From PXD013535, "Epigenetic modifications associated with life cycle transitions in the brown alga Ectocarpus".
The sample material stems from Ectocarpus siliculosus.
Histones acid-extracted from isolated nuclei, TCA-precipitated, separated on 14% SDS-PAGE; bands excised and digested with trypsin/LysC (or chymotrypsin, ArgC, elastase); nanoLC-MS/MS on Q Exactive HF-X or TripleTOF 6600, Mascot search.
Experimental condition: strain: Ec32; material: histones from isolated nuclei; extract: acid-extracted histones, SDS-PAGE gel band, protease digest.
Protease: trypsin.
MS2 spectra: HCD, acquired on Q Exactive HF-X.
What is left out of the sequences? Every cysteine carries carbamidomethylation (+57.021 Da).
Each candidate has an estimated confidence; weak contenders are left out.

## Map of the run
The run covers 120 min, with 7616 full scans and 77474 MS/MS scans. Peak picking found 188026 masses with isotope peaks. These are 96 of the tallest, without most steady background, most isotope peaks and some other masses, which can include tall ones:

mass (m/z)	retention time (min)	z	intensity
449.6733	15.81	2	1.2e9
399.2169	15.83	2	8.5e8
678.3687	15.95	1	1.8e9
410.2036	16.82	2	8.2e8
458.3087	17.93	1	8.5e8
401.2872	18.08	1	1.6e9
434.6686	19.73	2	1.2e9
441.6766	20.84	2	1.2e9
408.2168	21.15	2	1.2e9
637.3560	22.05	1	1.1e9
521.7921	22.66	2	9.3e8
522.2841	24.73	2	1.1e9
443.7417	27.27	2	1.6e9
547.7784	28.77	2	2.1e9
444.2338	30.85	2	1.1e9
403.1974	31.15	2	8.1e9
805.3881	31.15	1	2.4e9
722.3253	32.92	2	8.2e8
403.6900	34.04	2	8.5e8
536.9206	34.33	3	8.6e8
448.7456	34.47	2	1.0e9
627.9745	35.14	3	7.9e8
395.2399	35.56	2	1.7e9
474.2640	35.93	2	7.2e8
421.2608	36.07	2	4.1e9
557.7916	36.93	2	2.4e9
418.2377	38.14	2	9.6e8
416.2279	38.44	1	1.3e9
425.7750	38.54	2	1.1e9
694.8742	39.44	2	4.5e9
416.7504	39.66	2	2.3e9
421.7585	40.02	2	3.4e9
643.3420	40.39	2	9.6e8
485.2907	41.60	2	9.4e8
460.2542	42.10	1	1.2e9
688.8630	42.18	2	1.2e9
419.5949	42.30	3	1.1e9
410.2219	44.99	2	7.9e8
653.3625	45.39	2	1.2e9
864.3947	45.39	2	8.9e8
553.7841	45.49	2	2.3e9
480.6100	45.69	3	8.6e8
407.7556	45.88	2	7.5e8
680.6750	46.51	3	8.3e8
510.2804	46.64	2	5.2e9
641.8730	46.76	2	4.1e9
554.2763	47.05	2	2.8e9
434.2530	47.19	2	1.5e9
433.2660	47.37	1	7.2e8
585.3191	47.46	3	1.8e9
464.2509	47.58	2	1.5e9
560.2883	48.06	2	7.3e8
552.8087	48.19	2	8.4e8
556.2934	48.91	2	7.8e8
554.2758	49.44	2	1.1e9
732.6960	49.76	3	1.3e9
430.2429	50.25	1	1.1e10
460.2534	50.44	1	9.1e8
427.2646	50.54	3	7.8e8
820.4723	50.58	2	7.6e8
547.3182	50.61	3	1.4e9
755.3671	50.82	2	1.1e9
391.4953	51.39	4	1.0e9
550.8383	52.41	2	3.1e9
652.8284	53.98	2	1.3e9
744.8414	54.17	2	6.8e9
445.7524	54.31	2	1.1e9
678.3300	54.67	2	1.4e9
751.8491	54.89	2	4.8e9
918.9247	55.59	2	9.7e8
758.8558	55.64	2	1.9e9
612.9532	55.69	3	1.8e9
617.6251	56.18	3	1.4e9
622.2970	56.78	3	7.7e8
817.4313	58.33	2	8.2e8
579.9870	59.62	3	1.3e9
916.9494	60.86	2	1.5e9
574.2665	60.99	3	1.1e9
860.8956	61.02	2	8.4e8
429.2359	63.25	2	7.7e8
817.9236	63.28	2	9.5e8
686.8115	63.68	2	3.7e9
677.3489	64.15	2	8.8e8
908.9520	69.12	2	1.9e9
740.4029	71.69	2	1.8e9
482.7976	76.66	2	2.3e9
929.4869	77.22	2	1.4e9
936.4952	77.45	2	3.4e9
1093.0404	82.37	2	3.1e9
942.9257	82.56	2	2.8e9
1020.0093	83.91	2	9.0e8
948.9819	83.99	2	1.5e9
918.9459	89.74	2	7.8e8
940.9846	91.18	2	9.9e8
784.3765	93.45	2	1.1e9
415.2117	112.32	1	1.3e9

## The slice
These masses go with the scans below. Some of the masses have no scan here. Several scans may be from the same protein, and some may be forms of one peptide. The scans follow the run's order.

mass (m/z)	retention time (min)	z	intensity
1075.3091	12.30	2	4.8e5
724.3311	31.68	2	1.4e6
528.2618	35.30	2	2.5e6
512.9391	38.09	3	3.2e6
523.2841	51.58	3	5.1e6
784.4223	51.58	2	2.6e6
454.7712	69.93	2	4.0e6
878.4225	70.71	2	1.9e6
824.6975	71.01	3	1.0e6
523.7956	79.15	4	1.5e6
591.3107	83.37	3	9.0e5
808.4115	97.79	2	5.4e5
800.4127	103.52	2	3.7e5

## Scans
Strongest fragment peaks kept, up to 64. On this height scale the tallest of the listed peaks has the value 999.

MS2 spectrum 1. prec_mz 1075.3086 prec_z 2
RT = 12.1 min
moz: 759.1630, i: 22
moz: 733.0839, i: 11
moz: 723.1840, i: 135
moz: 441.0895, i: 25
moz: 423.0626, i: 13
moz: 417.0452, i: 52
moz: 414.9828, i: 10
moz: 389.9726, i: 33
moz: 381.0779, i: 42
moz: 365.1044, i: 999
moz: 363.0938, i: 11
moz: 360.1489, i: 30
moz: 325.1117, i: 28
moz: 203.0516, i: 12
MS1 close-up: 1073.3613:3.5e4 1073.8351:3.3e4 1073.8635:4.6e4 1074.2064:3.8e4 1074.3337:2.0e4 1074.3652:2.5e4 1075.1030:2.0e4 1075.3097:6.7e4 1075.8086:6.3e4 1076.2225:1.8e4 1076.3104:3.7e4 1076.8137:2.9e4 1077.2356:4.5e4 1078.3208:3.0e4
Ion assignments: nothing assigned
Ranked matches: not identified

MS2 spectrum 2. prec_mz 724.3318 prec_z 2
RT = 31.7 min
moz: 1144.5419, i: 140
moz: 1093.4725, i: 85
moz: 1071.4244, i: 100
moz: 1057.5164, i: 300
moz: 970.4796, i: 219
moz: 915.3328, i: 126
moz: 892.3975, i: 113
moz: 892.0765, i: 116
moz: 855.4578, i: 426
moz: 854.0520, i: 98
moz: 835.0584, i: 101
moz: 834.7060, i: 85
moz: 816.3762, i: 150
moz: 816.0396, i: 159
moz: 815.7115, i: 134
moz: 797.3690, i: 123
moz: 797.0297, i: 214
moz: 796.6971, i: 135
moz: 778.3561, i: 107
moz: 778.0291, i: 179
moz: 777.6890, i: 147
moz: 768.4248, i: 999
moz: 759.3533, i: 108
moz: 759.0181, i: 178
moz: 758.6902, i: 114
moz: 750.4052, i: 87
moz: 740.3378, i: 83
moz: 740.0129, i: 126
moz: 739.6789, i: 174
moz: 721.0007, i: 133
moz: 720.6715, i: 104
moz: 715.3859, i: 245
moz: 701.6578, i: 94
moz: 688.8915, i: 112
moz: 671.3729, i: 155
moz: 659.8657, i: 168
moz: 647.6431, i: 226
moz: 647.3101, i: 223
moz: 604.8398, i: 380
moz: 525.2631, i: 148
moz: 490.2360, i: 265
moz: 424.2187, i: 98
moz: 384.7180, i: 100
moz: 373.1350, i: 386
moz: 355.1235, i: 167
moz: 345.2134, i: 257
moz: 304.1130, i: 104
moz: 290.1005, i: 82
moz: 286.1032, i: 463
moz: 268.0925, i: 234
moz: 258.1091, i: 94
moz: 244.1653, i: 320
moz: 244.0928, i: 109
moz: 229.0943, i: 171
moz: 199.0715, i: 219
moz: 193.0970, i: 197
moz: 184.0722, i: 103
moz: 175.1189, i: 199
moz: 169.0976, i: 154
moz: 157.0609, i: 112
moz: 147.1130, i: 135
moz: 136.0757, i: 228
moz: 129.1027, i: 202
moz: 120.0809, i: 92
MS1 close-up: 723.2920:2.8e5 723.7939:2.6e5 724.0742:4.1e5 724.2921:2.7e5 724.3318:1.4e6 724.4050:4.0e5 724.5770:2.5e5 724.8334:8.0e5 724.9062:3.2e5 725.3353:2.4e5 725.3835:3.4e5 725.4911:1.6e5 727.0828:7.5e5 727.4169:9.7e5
Ion assignments: y1 (147.1130); y2 (244.1653); y3 (345.2134); y6 (671.3729); y7 (768.4248); y7^2 (384.7180); y8 (855.4578); y9 (970.4796); y10 (1057.5164); y11 (1144.5419); b3 (304.1130); y1-H2O (129.1027); b2-H2O (199.0715); b3-H2O (286.1032); b4-H2O (373.1350); internal-SSD (290.1005); internal-PPTQ (424.2187); internal-PPTQT (525.2631)
Ranked matches:
1. [Acetyl]-SSSSSDSPPTQTPK | 0.99

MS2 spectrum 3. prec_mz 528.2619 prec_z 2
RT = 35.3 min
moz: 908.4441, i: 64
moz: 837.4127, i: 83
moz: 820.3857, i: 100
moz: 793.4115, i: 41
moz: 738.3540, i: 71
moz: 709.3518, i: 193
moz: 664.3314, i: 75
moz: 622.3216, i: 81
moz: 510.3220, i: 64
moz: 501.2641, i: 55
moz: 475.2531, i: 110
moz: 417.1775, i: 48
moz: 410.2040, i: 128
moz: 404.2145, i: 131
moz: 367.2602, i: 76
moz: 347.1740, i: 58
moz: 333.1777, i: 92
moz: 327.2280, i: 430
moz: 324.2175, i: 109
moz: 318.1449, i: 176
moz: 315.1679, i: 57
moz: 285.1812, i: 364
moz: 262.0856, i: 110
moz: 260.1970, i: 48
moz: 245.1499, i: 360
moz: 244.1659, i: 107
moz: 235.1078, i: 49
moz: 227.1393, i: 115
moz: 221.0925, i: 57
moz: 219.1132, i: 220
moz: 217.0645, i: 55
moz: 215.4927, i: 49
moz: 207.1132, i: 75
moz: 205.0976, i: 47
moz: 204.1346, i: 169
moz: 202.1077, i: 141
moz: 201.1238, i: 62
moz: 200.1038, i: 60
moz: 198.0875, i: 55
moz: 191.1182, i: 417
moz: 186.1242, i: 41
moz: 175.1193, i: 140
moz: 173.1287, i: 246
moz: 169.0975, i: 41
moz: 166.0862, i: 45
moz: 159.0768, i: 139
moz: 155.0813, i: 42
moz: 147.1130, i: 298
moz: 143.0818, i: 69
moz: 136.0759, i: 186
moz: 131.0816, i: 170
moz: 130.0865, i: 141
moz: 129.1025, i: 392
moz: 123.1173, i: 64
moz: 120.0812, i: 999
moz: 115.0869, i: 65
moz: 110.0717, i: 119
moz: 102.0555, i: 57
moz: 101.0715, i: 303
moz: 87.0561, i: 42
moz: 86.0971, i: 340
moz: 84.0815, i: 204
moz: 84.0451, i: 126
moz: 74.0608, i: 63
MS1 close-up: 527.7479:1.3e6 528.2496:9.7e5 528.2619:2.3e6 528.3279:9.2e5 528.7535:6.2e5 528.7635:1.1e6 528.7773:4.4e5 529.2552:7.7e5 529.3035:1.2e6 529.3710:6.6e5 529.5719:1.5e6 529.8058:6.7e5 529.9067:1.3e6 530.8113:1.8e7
Ion assignments: y1 (147.1130); y2 (204.1346); y3 (333.1777); y4 (404.2145); y5 (475.2531); y6 (622.3216); y7 (709.3518); y8 (837.4127); y9 (908.4441); b2 (219.1132); b3 (347.1740); y1-H2O (129.1025); y1-NH3 (130.0865); y2-H2O (186.1242); y3-H2O (315.1679); y8-NH3 (820.3857); y8-H2O^2 (410.2040); b4-NH3 (417.1775); a2 (191.1182); imm(E-H2O) (84.0451); imm(K-NH3) (84.0815); imm(Q) (101.0715); imm(E) (102.0555); imm(F) (120.0812)
Ranked matches:
1. FAQSFAAEGK | 0.99

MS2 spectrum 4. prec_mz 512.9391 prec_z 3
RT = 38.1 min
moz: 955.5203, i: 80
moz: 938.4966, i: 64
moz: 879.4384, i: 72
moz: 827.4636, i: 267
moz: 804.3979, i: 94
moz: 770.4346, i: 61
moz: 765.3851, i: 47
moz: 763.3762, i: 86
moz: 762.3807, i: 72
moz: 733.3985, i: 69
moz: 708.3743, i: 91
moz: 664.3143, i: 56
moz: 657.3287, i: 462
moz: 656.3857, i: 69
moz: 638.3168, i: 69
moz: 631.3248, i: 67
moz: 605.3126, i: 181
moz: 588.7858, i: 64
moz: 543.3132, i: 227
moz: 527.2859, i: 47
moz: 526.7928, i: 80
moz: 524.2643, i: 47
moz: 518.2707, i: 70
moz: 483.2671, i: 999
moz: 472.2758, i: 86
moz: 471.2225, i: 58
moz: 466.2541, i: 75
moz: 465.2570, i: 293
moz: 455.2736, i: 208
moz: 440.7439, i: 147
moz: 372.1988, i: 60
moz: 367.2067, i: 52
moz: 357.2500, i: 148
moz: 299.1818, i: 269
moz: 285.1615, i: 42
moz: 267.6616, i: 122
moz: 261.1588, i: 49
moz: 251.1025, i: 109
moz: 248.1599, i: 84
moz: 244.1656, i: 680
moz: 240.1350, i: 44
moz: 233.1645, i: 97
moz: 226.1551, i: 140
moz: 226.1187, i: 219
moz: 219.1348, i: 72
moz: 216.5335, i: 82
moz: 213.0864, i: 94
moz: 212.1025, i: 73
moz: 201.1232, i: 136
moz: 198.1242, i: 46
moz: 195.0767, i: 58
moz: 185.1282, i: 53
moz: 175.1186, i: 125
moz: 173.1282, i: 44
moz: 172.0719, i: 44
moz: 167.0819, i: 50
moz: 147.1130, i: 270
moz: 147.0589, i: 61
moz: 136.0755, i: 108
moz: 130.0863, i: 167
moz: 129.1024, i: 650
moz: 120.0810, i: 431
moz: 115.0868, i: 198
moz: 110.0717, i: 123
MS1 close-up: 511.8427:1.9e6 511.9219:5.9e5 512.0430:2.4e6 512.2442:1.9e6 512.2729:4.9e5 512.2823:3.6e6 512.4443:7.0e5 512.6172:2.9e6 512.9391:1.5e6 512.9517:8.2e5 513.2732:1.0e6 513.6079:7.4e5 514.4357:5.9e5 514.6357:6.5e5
Ion assignments: y1 (147.1130); y2 (248.1599); y5 (605.3126); y6 (733.3985); y6^2 (367.2067); y7^2 (440.7439); b3 (372.1988); b6 (657.3287); b7 (804.3979); b9^2 (524.2643); b10^2 (588.7858); y1-H2O (129.1024); y1-NH3 (130.0863); y4-H2O (472.2758); imm(F) (120.0810)
Ranked matches:
1. RQSLGDFKDEITK | 0.99

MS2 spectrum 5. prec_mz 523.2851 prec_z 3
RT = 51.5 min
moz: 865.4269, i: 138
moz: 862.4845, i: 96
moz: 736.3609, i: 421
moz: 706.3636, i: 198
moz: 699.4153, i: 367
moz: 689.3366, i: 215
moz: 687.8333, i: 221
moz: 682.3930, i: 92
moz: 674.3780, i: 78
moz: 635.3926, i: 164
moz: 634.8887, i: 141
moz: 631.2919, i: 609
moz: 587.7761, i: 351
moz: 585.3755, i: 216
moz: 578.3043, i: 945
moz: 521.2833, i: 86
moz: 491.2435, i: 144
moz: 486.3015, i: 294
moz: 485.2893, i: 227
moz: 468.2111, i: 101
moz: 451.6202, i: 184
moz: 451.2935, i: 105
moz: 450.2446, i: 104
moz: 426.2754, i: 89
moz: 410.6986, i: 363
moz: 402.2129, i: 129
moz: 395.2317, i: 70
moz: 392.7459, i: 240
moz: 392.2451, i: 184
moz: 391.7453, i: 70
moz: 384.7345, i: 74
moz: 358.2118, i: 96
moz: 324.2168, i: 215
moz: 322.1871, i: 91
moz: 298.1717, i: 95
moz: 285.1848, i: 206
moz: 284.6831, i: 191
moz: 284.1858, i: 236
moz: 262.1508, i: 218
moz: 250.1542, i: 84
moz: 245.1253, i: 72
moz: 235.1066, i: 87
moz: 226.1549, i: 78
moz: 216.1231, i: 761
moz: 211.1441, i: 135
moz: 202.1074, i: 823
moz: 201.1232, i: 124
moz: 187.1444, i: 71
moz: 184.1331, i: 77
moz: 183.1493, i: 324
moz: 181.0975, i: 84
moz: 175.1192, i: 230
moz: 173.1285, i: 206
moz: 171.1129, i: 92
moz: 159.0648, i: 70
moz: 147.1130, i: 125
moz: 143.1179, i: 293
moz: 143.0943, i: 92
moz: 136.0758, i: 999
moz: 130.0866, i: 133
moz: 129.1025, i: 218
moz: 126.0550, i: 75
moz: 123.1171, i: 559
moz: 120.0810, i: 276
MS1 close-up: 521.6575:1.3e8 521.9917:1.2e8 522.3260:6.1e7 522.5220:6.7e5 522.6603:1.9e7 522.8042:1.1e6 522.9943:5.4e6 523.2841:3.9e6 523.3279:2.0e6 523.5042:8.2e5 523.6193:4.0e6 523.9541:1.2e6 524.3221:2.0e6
Ion assignments: y1 (175.1192); y2 (322.1871); y3 (450.2446); y4 (521.2833); y5 (578.3043); y6 (706.3636); b2 (226.1549); b5 (585.3755); b6 (699.4153); b7 (862.4845); y6-NH3 (689.3366); b5-H2O^2 (284.1858); b6-NH3 (682.3930); internal-PFL (358.2118); imm(F) (120.0810); imm(Y) (136.0758)
Ranked matches:
1. KPFLVNYQGAQFR | 0.99

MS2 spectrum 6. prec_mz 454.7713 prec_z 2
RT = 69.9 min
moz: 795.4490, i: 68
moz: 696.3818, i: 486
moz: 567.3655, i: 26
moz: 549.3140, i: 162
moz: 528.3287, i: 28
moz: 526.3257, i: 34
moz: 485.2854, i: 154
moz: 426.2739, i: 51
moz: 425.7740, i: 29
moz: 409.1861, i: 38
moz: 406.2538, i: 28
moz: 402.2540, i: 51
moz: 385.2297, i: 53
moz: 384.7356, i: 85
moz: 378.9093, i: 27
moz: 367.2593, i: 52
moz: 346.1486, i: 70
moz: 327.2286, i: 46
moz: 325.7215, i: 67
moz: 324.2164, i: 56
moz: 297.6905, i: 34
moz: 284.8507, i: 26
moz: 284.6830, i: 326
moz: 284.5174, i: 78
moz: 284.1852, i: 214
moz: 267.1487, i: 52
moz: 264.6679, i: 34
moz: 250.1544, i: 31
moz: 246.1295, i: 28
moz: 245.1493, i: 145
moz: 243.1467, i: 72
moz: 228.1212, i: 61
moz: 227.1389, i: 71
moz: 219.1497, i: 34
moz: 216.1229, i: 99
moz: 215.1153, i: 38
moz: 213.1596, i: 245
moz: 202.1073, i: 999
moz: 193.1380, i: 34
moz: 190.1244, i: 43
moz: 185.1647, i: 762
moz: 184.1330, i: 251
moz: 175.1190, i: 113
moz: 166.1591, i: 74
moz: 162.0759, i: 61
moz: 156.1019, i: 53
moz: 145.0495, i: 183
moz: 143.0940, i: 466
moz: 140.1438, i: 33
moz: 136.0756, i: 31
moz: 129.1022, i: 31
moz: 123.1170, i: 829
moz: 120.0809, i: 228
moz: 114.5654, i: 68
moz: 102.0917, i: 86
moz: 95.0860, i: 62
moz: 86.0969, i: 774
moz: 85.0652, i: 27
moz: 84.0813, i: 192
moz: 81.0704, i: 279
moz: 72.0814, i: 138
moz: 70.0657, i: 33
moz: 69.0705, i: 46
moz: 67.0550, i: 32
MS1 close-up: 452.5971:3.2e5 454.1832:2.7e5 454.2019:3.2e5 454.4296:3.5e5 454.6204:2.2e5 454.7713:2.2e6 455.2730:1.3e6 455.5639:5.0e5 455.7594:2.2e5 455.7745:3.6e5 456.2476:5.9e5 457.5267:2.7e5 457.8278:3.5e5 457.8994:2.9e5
Ion assignments: y1 (175.1190); y4 (549.3140); y5 (696.3818); y6 (795.4490); b2 (213.1596); a2 (185.1647); internal-FFN (409.1861); imm(V) (72.0814); imm(L/I) (86.0969); imm(F) (120.0809)
Ranked matches:
1. IVFFNLR | 0.99

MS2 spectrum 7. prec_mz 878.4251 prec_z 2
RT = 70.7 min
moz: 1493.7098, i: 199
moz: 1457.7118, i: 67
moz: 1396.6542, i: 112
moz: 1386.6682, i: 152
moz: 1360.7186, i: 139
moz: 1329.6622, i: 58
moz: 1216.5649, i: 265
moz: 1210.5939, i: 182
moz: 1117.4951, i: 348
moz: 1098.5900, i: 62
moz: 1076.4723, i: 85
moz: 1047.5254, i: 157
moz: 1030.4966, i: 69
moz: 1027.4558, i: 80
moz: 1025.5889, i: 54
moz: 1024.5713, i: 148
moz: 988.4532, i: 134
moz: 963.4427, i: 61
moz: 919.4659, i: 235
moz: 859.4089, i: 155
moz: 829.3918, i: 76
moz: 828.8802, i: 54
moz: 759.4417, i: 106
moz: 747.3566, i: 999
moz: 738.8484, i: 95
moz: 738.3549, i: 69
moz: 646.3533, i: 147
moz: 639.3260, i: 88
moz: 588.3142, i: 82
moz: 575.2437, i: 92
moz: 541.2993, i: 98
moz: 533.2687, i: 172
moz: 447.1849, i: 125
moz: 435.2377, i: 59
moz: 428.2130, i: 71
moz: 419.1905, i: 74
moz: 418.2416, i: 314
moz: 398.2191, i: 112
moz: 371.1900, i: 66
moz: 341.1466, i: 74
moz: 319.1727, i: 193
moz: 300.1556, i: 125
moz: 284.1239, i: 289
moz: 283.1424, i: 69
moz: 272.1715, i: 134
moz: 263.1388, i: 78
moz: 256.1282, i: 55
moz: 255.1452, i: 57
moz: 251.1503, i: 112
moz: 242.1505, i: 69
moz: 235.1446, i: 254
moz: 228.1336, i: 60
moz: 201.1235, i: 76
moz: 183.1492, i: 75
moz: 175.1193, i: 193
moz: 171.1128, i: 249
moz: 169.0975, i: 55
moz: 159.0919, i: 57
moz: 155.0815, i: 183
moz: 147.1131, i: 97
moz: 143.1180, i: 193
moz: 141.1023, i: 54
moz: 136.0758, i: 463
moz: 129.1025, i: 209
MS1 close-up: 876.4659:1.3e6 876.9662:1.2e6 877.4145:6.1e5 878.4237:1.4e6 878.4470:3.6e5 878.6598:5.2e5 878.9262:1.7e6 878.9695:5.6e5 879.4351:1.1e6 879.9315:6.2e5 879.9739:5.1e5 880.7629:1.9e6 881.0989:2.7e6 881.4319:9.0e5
Ion assignments: y1 (175.1193); y3 (319.1727); y4 (418.2416); y5 (533.2687); y6 (646.3533); y7 (759.4417); y8 (919.4659); y9 (1047.5254); y10 (1210.5939); y12 (1396.6542); y13 (1493.7098); y13^2 (747.3566); b2 (263.1388); y9-NH3 (1030.4966); y13-H2O^2 (738.3549); y13-NH3^2 (738.8484); a2 (235.1446); internal-PG (155.0815); internal-PGE (284.1239); internal-YPGE (447.1849); internal-PGEYQ (575.2437); imm(Y) (136.0758)
Ranked matches:
1. VYPGEYQCLLDVGSR | 0.99

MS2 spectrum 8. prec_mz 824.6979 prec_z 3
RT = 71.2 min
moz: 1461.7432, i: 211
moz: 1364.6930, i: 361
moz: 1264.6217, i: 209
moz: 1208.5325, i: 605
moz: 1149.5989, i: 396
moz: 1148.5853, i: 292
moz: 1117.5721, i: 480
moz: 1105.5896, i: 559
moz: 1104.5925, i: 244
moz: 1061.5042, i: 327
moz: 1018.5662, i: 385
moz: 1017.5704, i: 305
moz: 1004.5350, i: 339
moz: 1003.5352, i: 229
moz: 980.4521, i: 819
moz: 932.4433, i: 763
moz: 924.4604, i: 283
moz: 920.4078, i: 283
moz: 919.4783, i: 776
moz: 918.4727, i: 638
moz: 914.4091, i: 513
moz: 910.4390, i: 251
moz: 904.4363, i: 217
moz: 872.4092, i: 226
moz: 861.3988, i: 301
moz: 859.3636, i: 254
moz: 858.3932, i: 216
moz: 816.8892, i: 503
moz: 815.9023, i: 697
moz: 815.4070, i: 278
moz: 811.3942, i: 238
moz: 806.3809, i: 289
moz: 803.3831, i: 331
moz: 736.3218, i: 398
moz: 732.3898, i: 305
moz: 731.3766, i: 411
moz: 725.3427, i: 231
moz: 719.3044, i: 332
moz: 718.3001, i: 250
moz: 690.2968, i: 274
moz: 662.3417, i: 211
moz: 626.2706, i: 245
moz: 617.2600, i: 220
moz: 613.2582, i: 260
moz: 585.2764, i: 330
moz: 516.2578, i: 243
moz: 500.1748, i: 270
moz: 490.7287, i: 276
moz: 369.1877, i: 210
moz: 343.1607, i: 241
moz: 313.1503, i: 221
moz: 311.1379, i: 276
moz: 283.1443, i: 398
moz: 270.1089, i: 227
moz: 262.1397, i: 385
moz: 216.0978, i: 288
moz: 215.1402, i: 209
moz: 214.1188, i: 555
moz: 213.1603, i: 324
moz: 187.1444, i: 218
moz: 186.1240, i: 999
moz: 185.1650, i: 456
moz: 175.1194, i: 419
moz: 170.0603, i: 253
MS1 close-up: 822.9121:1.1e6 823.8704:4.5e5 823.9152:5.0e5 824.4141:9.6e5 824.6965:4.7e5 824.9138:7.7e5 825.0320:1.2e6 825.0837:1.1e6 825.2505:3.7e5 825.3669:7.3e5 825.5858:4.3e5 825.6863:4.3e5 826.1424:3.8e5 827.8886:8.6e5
Ion assignments: nothing assigned
Ranked matches: no reliable match

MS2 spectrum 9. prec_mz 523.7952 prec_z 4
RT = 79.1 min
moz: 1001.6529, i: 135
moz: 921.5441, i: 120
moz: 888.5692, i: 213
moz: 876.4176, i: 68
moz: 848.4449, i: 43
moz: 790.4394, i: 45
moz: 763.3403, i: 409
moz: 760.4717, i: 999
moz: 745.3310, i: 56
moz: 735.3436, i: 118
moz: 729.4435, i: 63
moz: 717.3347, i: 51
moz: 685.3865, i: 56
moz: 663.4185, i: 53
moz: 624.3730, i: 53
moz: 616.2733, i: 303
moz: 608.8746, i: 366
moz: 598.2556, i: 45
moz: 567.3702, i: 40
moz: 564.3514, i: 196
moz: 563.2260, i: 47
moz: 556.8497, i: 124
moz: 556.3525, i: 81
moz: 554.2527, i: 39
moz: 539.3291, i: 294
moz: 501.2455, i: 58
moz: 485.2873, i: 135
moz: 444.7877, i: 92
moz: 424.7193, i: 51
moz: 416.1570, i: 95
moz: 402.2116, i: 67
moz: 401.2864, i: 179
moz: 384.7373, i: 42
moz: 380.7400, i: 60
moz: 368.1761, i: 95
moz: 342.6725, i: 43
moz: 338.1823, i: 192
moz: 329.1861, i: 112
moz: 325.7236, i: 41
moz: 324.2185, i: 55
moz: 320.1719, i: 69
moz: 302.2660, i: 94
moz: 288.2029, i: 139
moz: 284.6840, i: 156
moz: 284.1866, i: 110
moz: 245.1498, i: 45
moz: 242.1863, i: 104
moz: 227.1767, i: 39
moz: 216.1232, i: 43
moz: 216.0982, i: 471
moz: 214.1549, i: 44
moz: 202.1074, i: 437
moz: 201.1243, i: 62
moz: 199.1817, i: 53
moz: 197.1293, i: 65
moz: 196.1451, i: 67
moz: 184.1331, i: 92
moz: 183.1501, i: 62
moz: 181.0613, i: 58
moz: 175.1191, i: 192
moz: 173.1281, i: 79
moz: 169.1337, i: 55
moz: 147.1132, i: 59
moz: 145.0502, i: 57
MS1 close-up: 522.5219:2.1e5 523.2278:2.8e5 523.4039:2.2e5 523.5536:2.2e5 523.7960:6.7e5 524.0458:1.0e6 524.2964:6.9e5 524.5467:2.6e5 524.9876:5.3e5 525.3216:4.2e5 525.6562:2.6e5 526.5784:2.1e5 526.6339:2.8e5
Ion assignments: y1 (175.1191); y2 (288.2029); y3 (401.2864); y4 (564.3514); y5 (663.4185); y6 (760.4717); y6^2 (380.7400); y7 (888.5692); y7^2 (444.7877); y8 (1001.6529); y10^2 (608.8746); b2 (201.1243); b3 (338.1823); b4 (501.2455); b5 (616.2733); b6 (763.3403); b7 (876.4176); y9-NH3^2 (556.8497); b3-H2O (320.1719); b6-H2O (745.3310); a2 (173.1281); a6 (735.3436); internal-PV-CO (169.1337); internal-PV (197.1293); internal-LL-CO (199.1817); internal-SQ (216.0982); internal-LL (227.1767); internal-IK (242.1863); internal-HYD (416.1570); internal-HYDF (563.2260)
Ranked matches:
1. SLHYDFLSQIKPVYLLR | 0.99

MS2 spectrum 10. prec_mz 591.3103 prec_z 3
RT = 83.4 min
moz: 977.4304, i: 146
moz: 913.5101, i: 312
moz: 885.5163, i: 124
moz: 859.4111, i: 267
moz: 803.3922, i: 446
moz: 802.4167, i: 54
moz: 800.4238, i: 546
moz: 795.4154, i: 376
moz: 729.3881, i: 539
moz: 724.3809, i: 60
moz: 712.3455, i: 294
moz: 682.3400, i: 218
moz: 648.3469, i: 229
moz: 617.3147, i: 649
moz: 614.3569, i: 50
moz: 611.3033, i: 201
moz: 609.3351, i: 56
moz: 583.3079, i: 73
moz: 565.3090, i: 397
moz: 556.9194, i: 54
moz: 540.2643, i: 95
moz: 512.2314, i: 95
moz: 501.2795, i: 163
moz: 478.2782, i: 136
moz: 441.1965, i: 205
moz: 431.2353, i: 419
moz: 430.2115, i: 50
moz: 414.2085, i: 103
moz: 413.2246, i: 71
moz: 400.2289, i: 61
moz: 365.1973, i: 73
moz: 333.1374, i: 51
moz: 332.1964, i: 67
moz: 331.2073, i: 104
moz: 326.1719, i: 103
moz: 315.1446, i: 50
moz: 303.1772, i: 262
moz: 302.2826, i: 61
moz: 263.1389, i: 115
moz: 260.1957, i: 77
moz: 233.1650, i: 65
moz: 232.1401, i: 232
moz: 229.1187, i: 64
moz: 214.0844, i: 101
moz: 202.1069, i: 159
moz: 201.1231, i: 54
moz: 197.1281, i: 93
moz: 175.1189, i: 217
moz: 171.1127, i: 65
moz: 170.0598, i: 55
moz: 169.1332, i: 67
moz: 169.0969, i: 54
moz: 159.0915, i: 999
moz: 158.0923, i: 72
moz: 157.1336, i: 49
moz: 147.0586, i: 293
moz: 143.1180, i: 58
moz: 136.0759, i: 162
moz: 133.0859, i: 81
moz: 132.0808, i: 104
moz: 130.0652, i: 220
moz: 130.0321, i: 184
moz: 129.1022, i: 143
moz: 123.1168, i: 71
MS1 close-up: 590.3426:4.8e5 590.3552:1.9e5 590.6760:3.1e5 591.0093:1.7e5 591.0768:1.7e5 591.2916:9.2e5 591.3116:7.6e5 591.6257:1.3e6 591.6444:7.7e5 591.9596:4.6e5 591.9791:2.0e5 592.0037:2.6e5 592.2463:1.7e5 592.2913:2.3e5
Ion assignments: y1 (175.1189); y2 (232.1401); y3 (331.2073); y4 (478.2782); y5 (565.3090); y6 (712.3455); y7 (859.4111); y7^2 (430.2115); b4 (400.2289); b5 (501.2795); b6 (614.3569); b7 (729.3881); b7^2 (365.1973); b8 (800.4238); b9 (913.5101); y1-NH3 (158.0923); y6-CH4SO (648.3469); y7-CH4SO (795.4154); a9 (885.5163); internal-ALF (332.1964)
Ranked matches:
1. RTAATLDALFM[Oxidation]SFVGR | 0.99

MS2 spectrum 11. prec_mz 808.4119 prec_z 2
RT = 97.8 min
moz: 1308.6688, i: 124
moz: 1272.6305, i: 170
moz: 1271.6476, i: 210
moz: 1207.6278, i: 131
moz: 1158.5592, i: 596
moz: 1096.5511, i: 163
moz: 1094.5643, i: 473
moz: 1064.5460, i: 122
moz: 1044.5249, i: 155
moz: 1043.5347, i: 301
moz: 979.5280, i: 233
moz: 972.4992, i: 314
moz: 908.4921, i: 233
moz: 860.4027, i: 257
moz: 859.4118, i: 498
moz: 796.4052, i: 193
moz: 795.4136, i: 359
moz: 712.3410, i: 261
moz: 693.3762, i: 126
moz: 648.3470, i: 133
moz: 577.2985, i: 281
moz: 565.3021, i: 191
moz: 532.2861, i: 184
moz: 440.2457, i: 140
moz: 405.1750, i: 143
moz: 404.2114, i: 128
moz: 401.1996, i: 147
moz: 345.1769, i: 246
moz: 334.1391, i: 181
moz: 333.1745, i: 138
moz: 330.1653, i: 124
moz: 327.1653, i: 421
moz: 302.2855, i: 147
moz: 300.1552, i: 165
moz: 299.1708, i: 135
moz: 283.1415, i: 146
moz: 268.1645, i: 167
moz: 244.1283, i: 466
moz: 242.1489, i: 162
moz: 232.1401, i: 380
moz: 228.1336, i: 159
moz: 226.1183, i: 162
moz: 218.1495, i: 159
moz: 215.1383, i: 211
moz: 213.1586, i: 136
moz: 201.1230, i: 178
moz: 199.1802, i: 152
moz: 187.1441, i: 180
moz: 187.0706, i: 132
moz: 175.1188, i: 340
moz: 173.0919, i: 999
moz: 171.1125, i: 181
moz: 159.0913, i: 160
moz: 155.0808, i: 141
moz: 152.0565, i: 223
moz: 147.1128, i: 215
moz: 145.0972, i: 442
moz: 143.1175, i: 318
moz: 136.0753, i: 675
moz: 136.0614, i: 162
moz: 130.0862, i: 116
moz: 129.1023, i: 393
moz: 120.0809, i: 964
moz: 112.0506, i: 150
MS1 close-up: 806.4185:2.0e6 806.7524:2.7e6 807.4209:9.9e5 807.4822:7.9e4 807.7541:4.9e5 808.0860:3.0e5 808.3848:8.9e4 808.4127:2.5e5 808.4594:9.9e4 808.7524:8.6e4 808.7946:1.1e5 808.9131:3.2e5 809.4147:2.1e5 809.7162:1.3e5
Compared with scan 10, this peptide measures about 156.10 Da lighter. Shared peaks include that scan's y1, y2, y6 and y7. Shifted by that mass: that scan's b4 to 244.1283 (b3 here), b5 to 345.1769 (b4 here).
Ion assignments: y1 (175.1188); y2 (232.1401); y6 (712.3410); y7 (859.4118); y8 (972.4992); y9 (1043.5347); y10 (1158.5592); y11 (1271.6476); b2 (173.0919); b3 (244.1283); b4 (345.1769); y6-CH4SO (648.3470); y7-CH4SO (795.4136); y8-CH4SO (908.4921); y10-CH4SO (1094.5643); b2-H2O (155.0808); b3-H2O (226.1183); b4-H2O (327.1653); b5-H2O (440.2457); a2 (145.0972); internal-DA (187.0706); internal-TL-CO (187.1441); internal-TL (215.1383); internal-LDA (300.1552); internal-TLD (330.1653); internal-ATLD (401.1996); imm(F) (120.0809)
Ranked matches:
1. TAATLDALFM[Oxidation]SFVGR | 0.99

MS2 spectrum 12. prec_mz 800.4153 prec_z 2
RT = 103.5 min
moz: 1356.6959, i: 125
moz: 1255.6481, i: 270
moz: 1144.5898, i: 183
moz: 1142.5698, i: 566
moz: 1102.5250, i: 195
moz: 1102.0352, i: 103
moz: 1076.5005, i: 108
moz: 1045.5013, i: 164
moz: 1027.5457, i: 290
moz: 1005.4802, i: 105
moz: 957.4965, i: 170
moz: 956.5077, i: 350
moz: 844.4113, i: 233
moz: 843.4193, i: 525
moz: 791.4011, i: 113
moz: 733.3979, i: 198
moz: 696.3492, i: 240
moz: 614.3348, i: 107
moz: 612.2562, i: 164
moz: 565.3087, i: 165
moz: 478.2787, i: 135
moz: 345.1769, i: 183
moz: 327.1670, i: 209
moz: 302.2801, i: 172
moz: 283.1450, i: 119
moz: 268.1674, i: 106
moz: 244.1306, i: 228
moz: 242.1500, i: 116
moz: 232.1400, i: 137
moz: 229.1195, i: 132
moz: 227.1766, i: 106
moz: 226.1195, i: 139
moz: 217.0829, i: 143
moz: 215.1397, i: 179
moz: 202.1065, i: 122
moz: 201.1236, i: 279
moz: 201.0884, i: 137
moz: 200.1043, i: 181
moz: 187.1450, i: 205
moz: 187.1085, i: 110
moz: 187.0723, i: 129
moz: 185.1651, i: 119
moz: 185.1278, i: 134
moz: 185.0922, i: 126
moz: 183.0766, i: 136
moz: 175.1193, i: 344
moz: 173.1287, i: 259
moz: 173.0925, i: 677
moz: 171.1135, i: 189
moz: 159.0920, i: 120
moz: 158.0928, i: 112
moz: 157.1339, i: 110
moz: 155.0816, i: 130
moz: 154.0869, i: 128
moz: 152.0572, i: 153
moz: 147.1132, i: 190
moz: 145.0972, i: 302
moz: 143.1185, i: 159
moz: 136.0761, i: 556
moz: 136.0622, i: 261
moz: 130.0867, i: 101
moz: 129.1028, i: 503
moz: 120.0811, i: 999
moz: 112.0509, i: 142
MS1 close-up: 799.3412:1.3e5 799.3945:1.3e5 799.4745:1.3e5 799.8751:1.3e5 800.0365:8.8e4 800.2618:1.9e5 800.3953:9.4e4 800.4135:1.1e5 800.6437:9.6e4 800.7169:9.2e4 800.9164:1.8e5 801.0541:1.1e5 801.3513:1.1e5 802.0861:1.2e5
Compared with scan 11, the neutral mass is about 15.99 Da lighter. Shared peaks include that scan's b2, b3, b4, y1 and y2. Shifted by that mass: scan 11's y6 to 696.3492, y7 to 843.4193, y8 to 956.5077, y9 to 1027.5457, y10 to 1142.5698.
Ion assignments: y1 (175.1193); y2 (232.1400); y4 (478.2787); y5 (565.3087); y6 (696.3492); y7 (843.4193); y8 (956.5077); y9 (1027.5457); y10 (1142.5698); y11 (1255.6481); y12 (1356.6959); b2 (173.0925); b3 (244.1306); b4 (345.1769); y1-NH3 (158.0928); b2-H2O (155.0816); b3-H2O (226.1195); b4-H2O (327.1670); a2 (145.0972); precursor-H2O^2 (791.4011); internal-AL-CO (157.1339); internal-AL (185.1278); internal-DA (187.0723); internal-TL-CO (187.1450); internal-LD-CO (201.1236); internal-TL (215.1397); internal-LD (229.1195); imm(F) (120.0811)
Ranked matches:
1. TAATLDALFMSFVGR | 0.99

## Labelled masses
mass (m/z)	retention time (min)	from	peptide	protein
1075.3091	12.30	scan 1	unlabelled	-
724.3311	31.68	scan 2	[Acetyl]-SSSSSDSPPTQTPK	DUF1995 domain-containing protein (D8LBB0)
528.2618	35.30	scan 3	FAQSFAAEGK	DUF1995 domain-containing protein (D8LBB0)
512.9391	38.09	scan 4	RQSLGDFKDEITK	DUF1995 domain-containing protein (D8LBB0)
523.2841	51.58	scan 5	KPFLVNYQGAQFR	DUF1995 domain-containing protein (D8LBB0)
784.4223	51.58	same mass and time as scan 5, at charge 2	KPFLVNYQGAQFR	DUF1995 domain-containing protein (D8LBB0)
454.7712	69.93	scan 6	IVFFNLR	DUF1995 domain-containing protein (D8LBB0)
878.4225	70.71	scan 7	VYPGEYQCLLDVGSR	DUF1995 domain-containing protein (D8LBB0)
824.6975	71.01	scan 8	unlabelled	-
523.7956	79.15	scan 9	SLHYDFLSQIKPVYLLR	DUF1995 domain-containing protein (D8LBB0)
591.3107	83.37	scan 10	RTAATLDALFM[Oxidation]SFVGR	DUF1995 domain-containing protein (D8LBB0)
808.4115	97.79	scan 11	TAATLDALFM[Oxidation]SFVGR	DUF1995 domain-containing protein (D8LBB0)
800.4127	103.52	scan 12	TAATLDALFMSFVGR	DUF1995 domain-containing protein (D8LBB0)

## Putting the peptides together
- Scans 2, 3, 4, 5, 6, 7, 9, 10, 11 and 12: 9 peptides of DUF1995 domain-containing protein (Esi_0000_0349, D8LBB0). These scans cover residues 2-15, 81-90, 129-144, 183-189, 206-222, 233-260 and 270-282 of its 322 residues.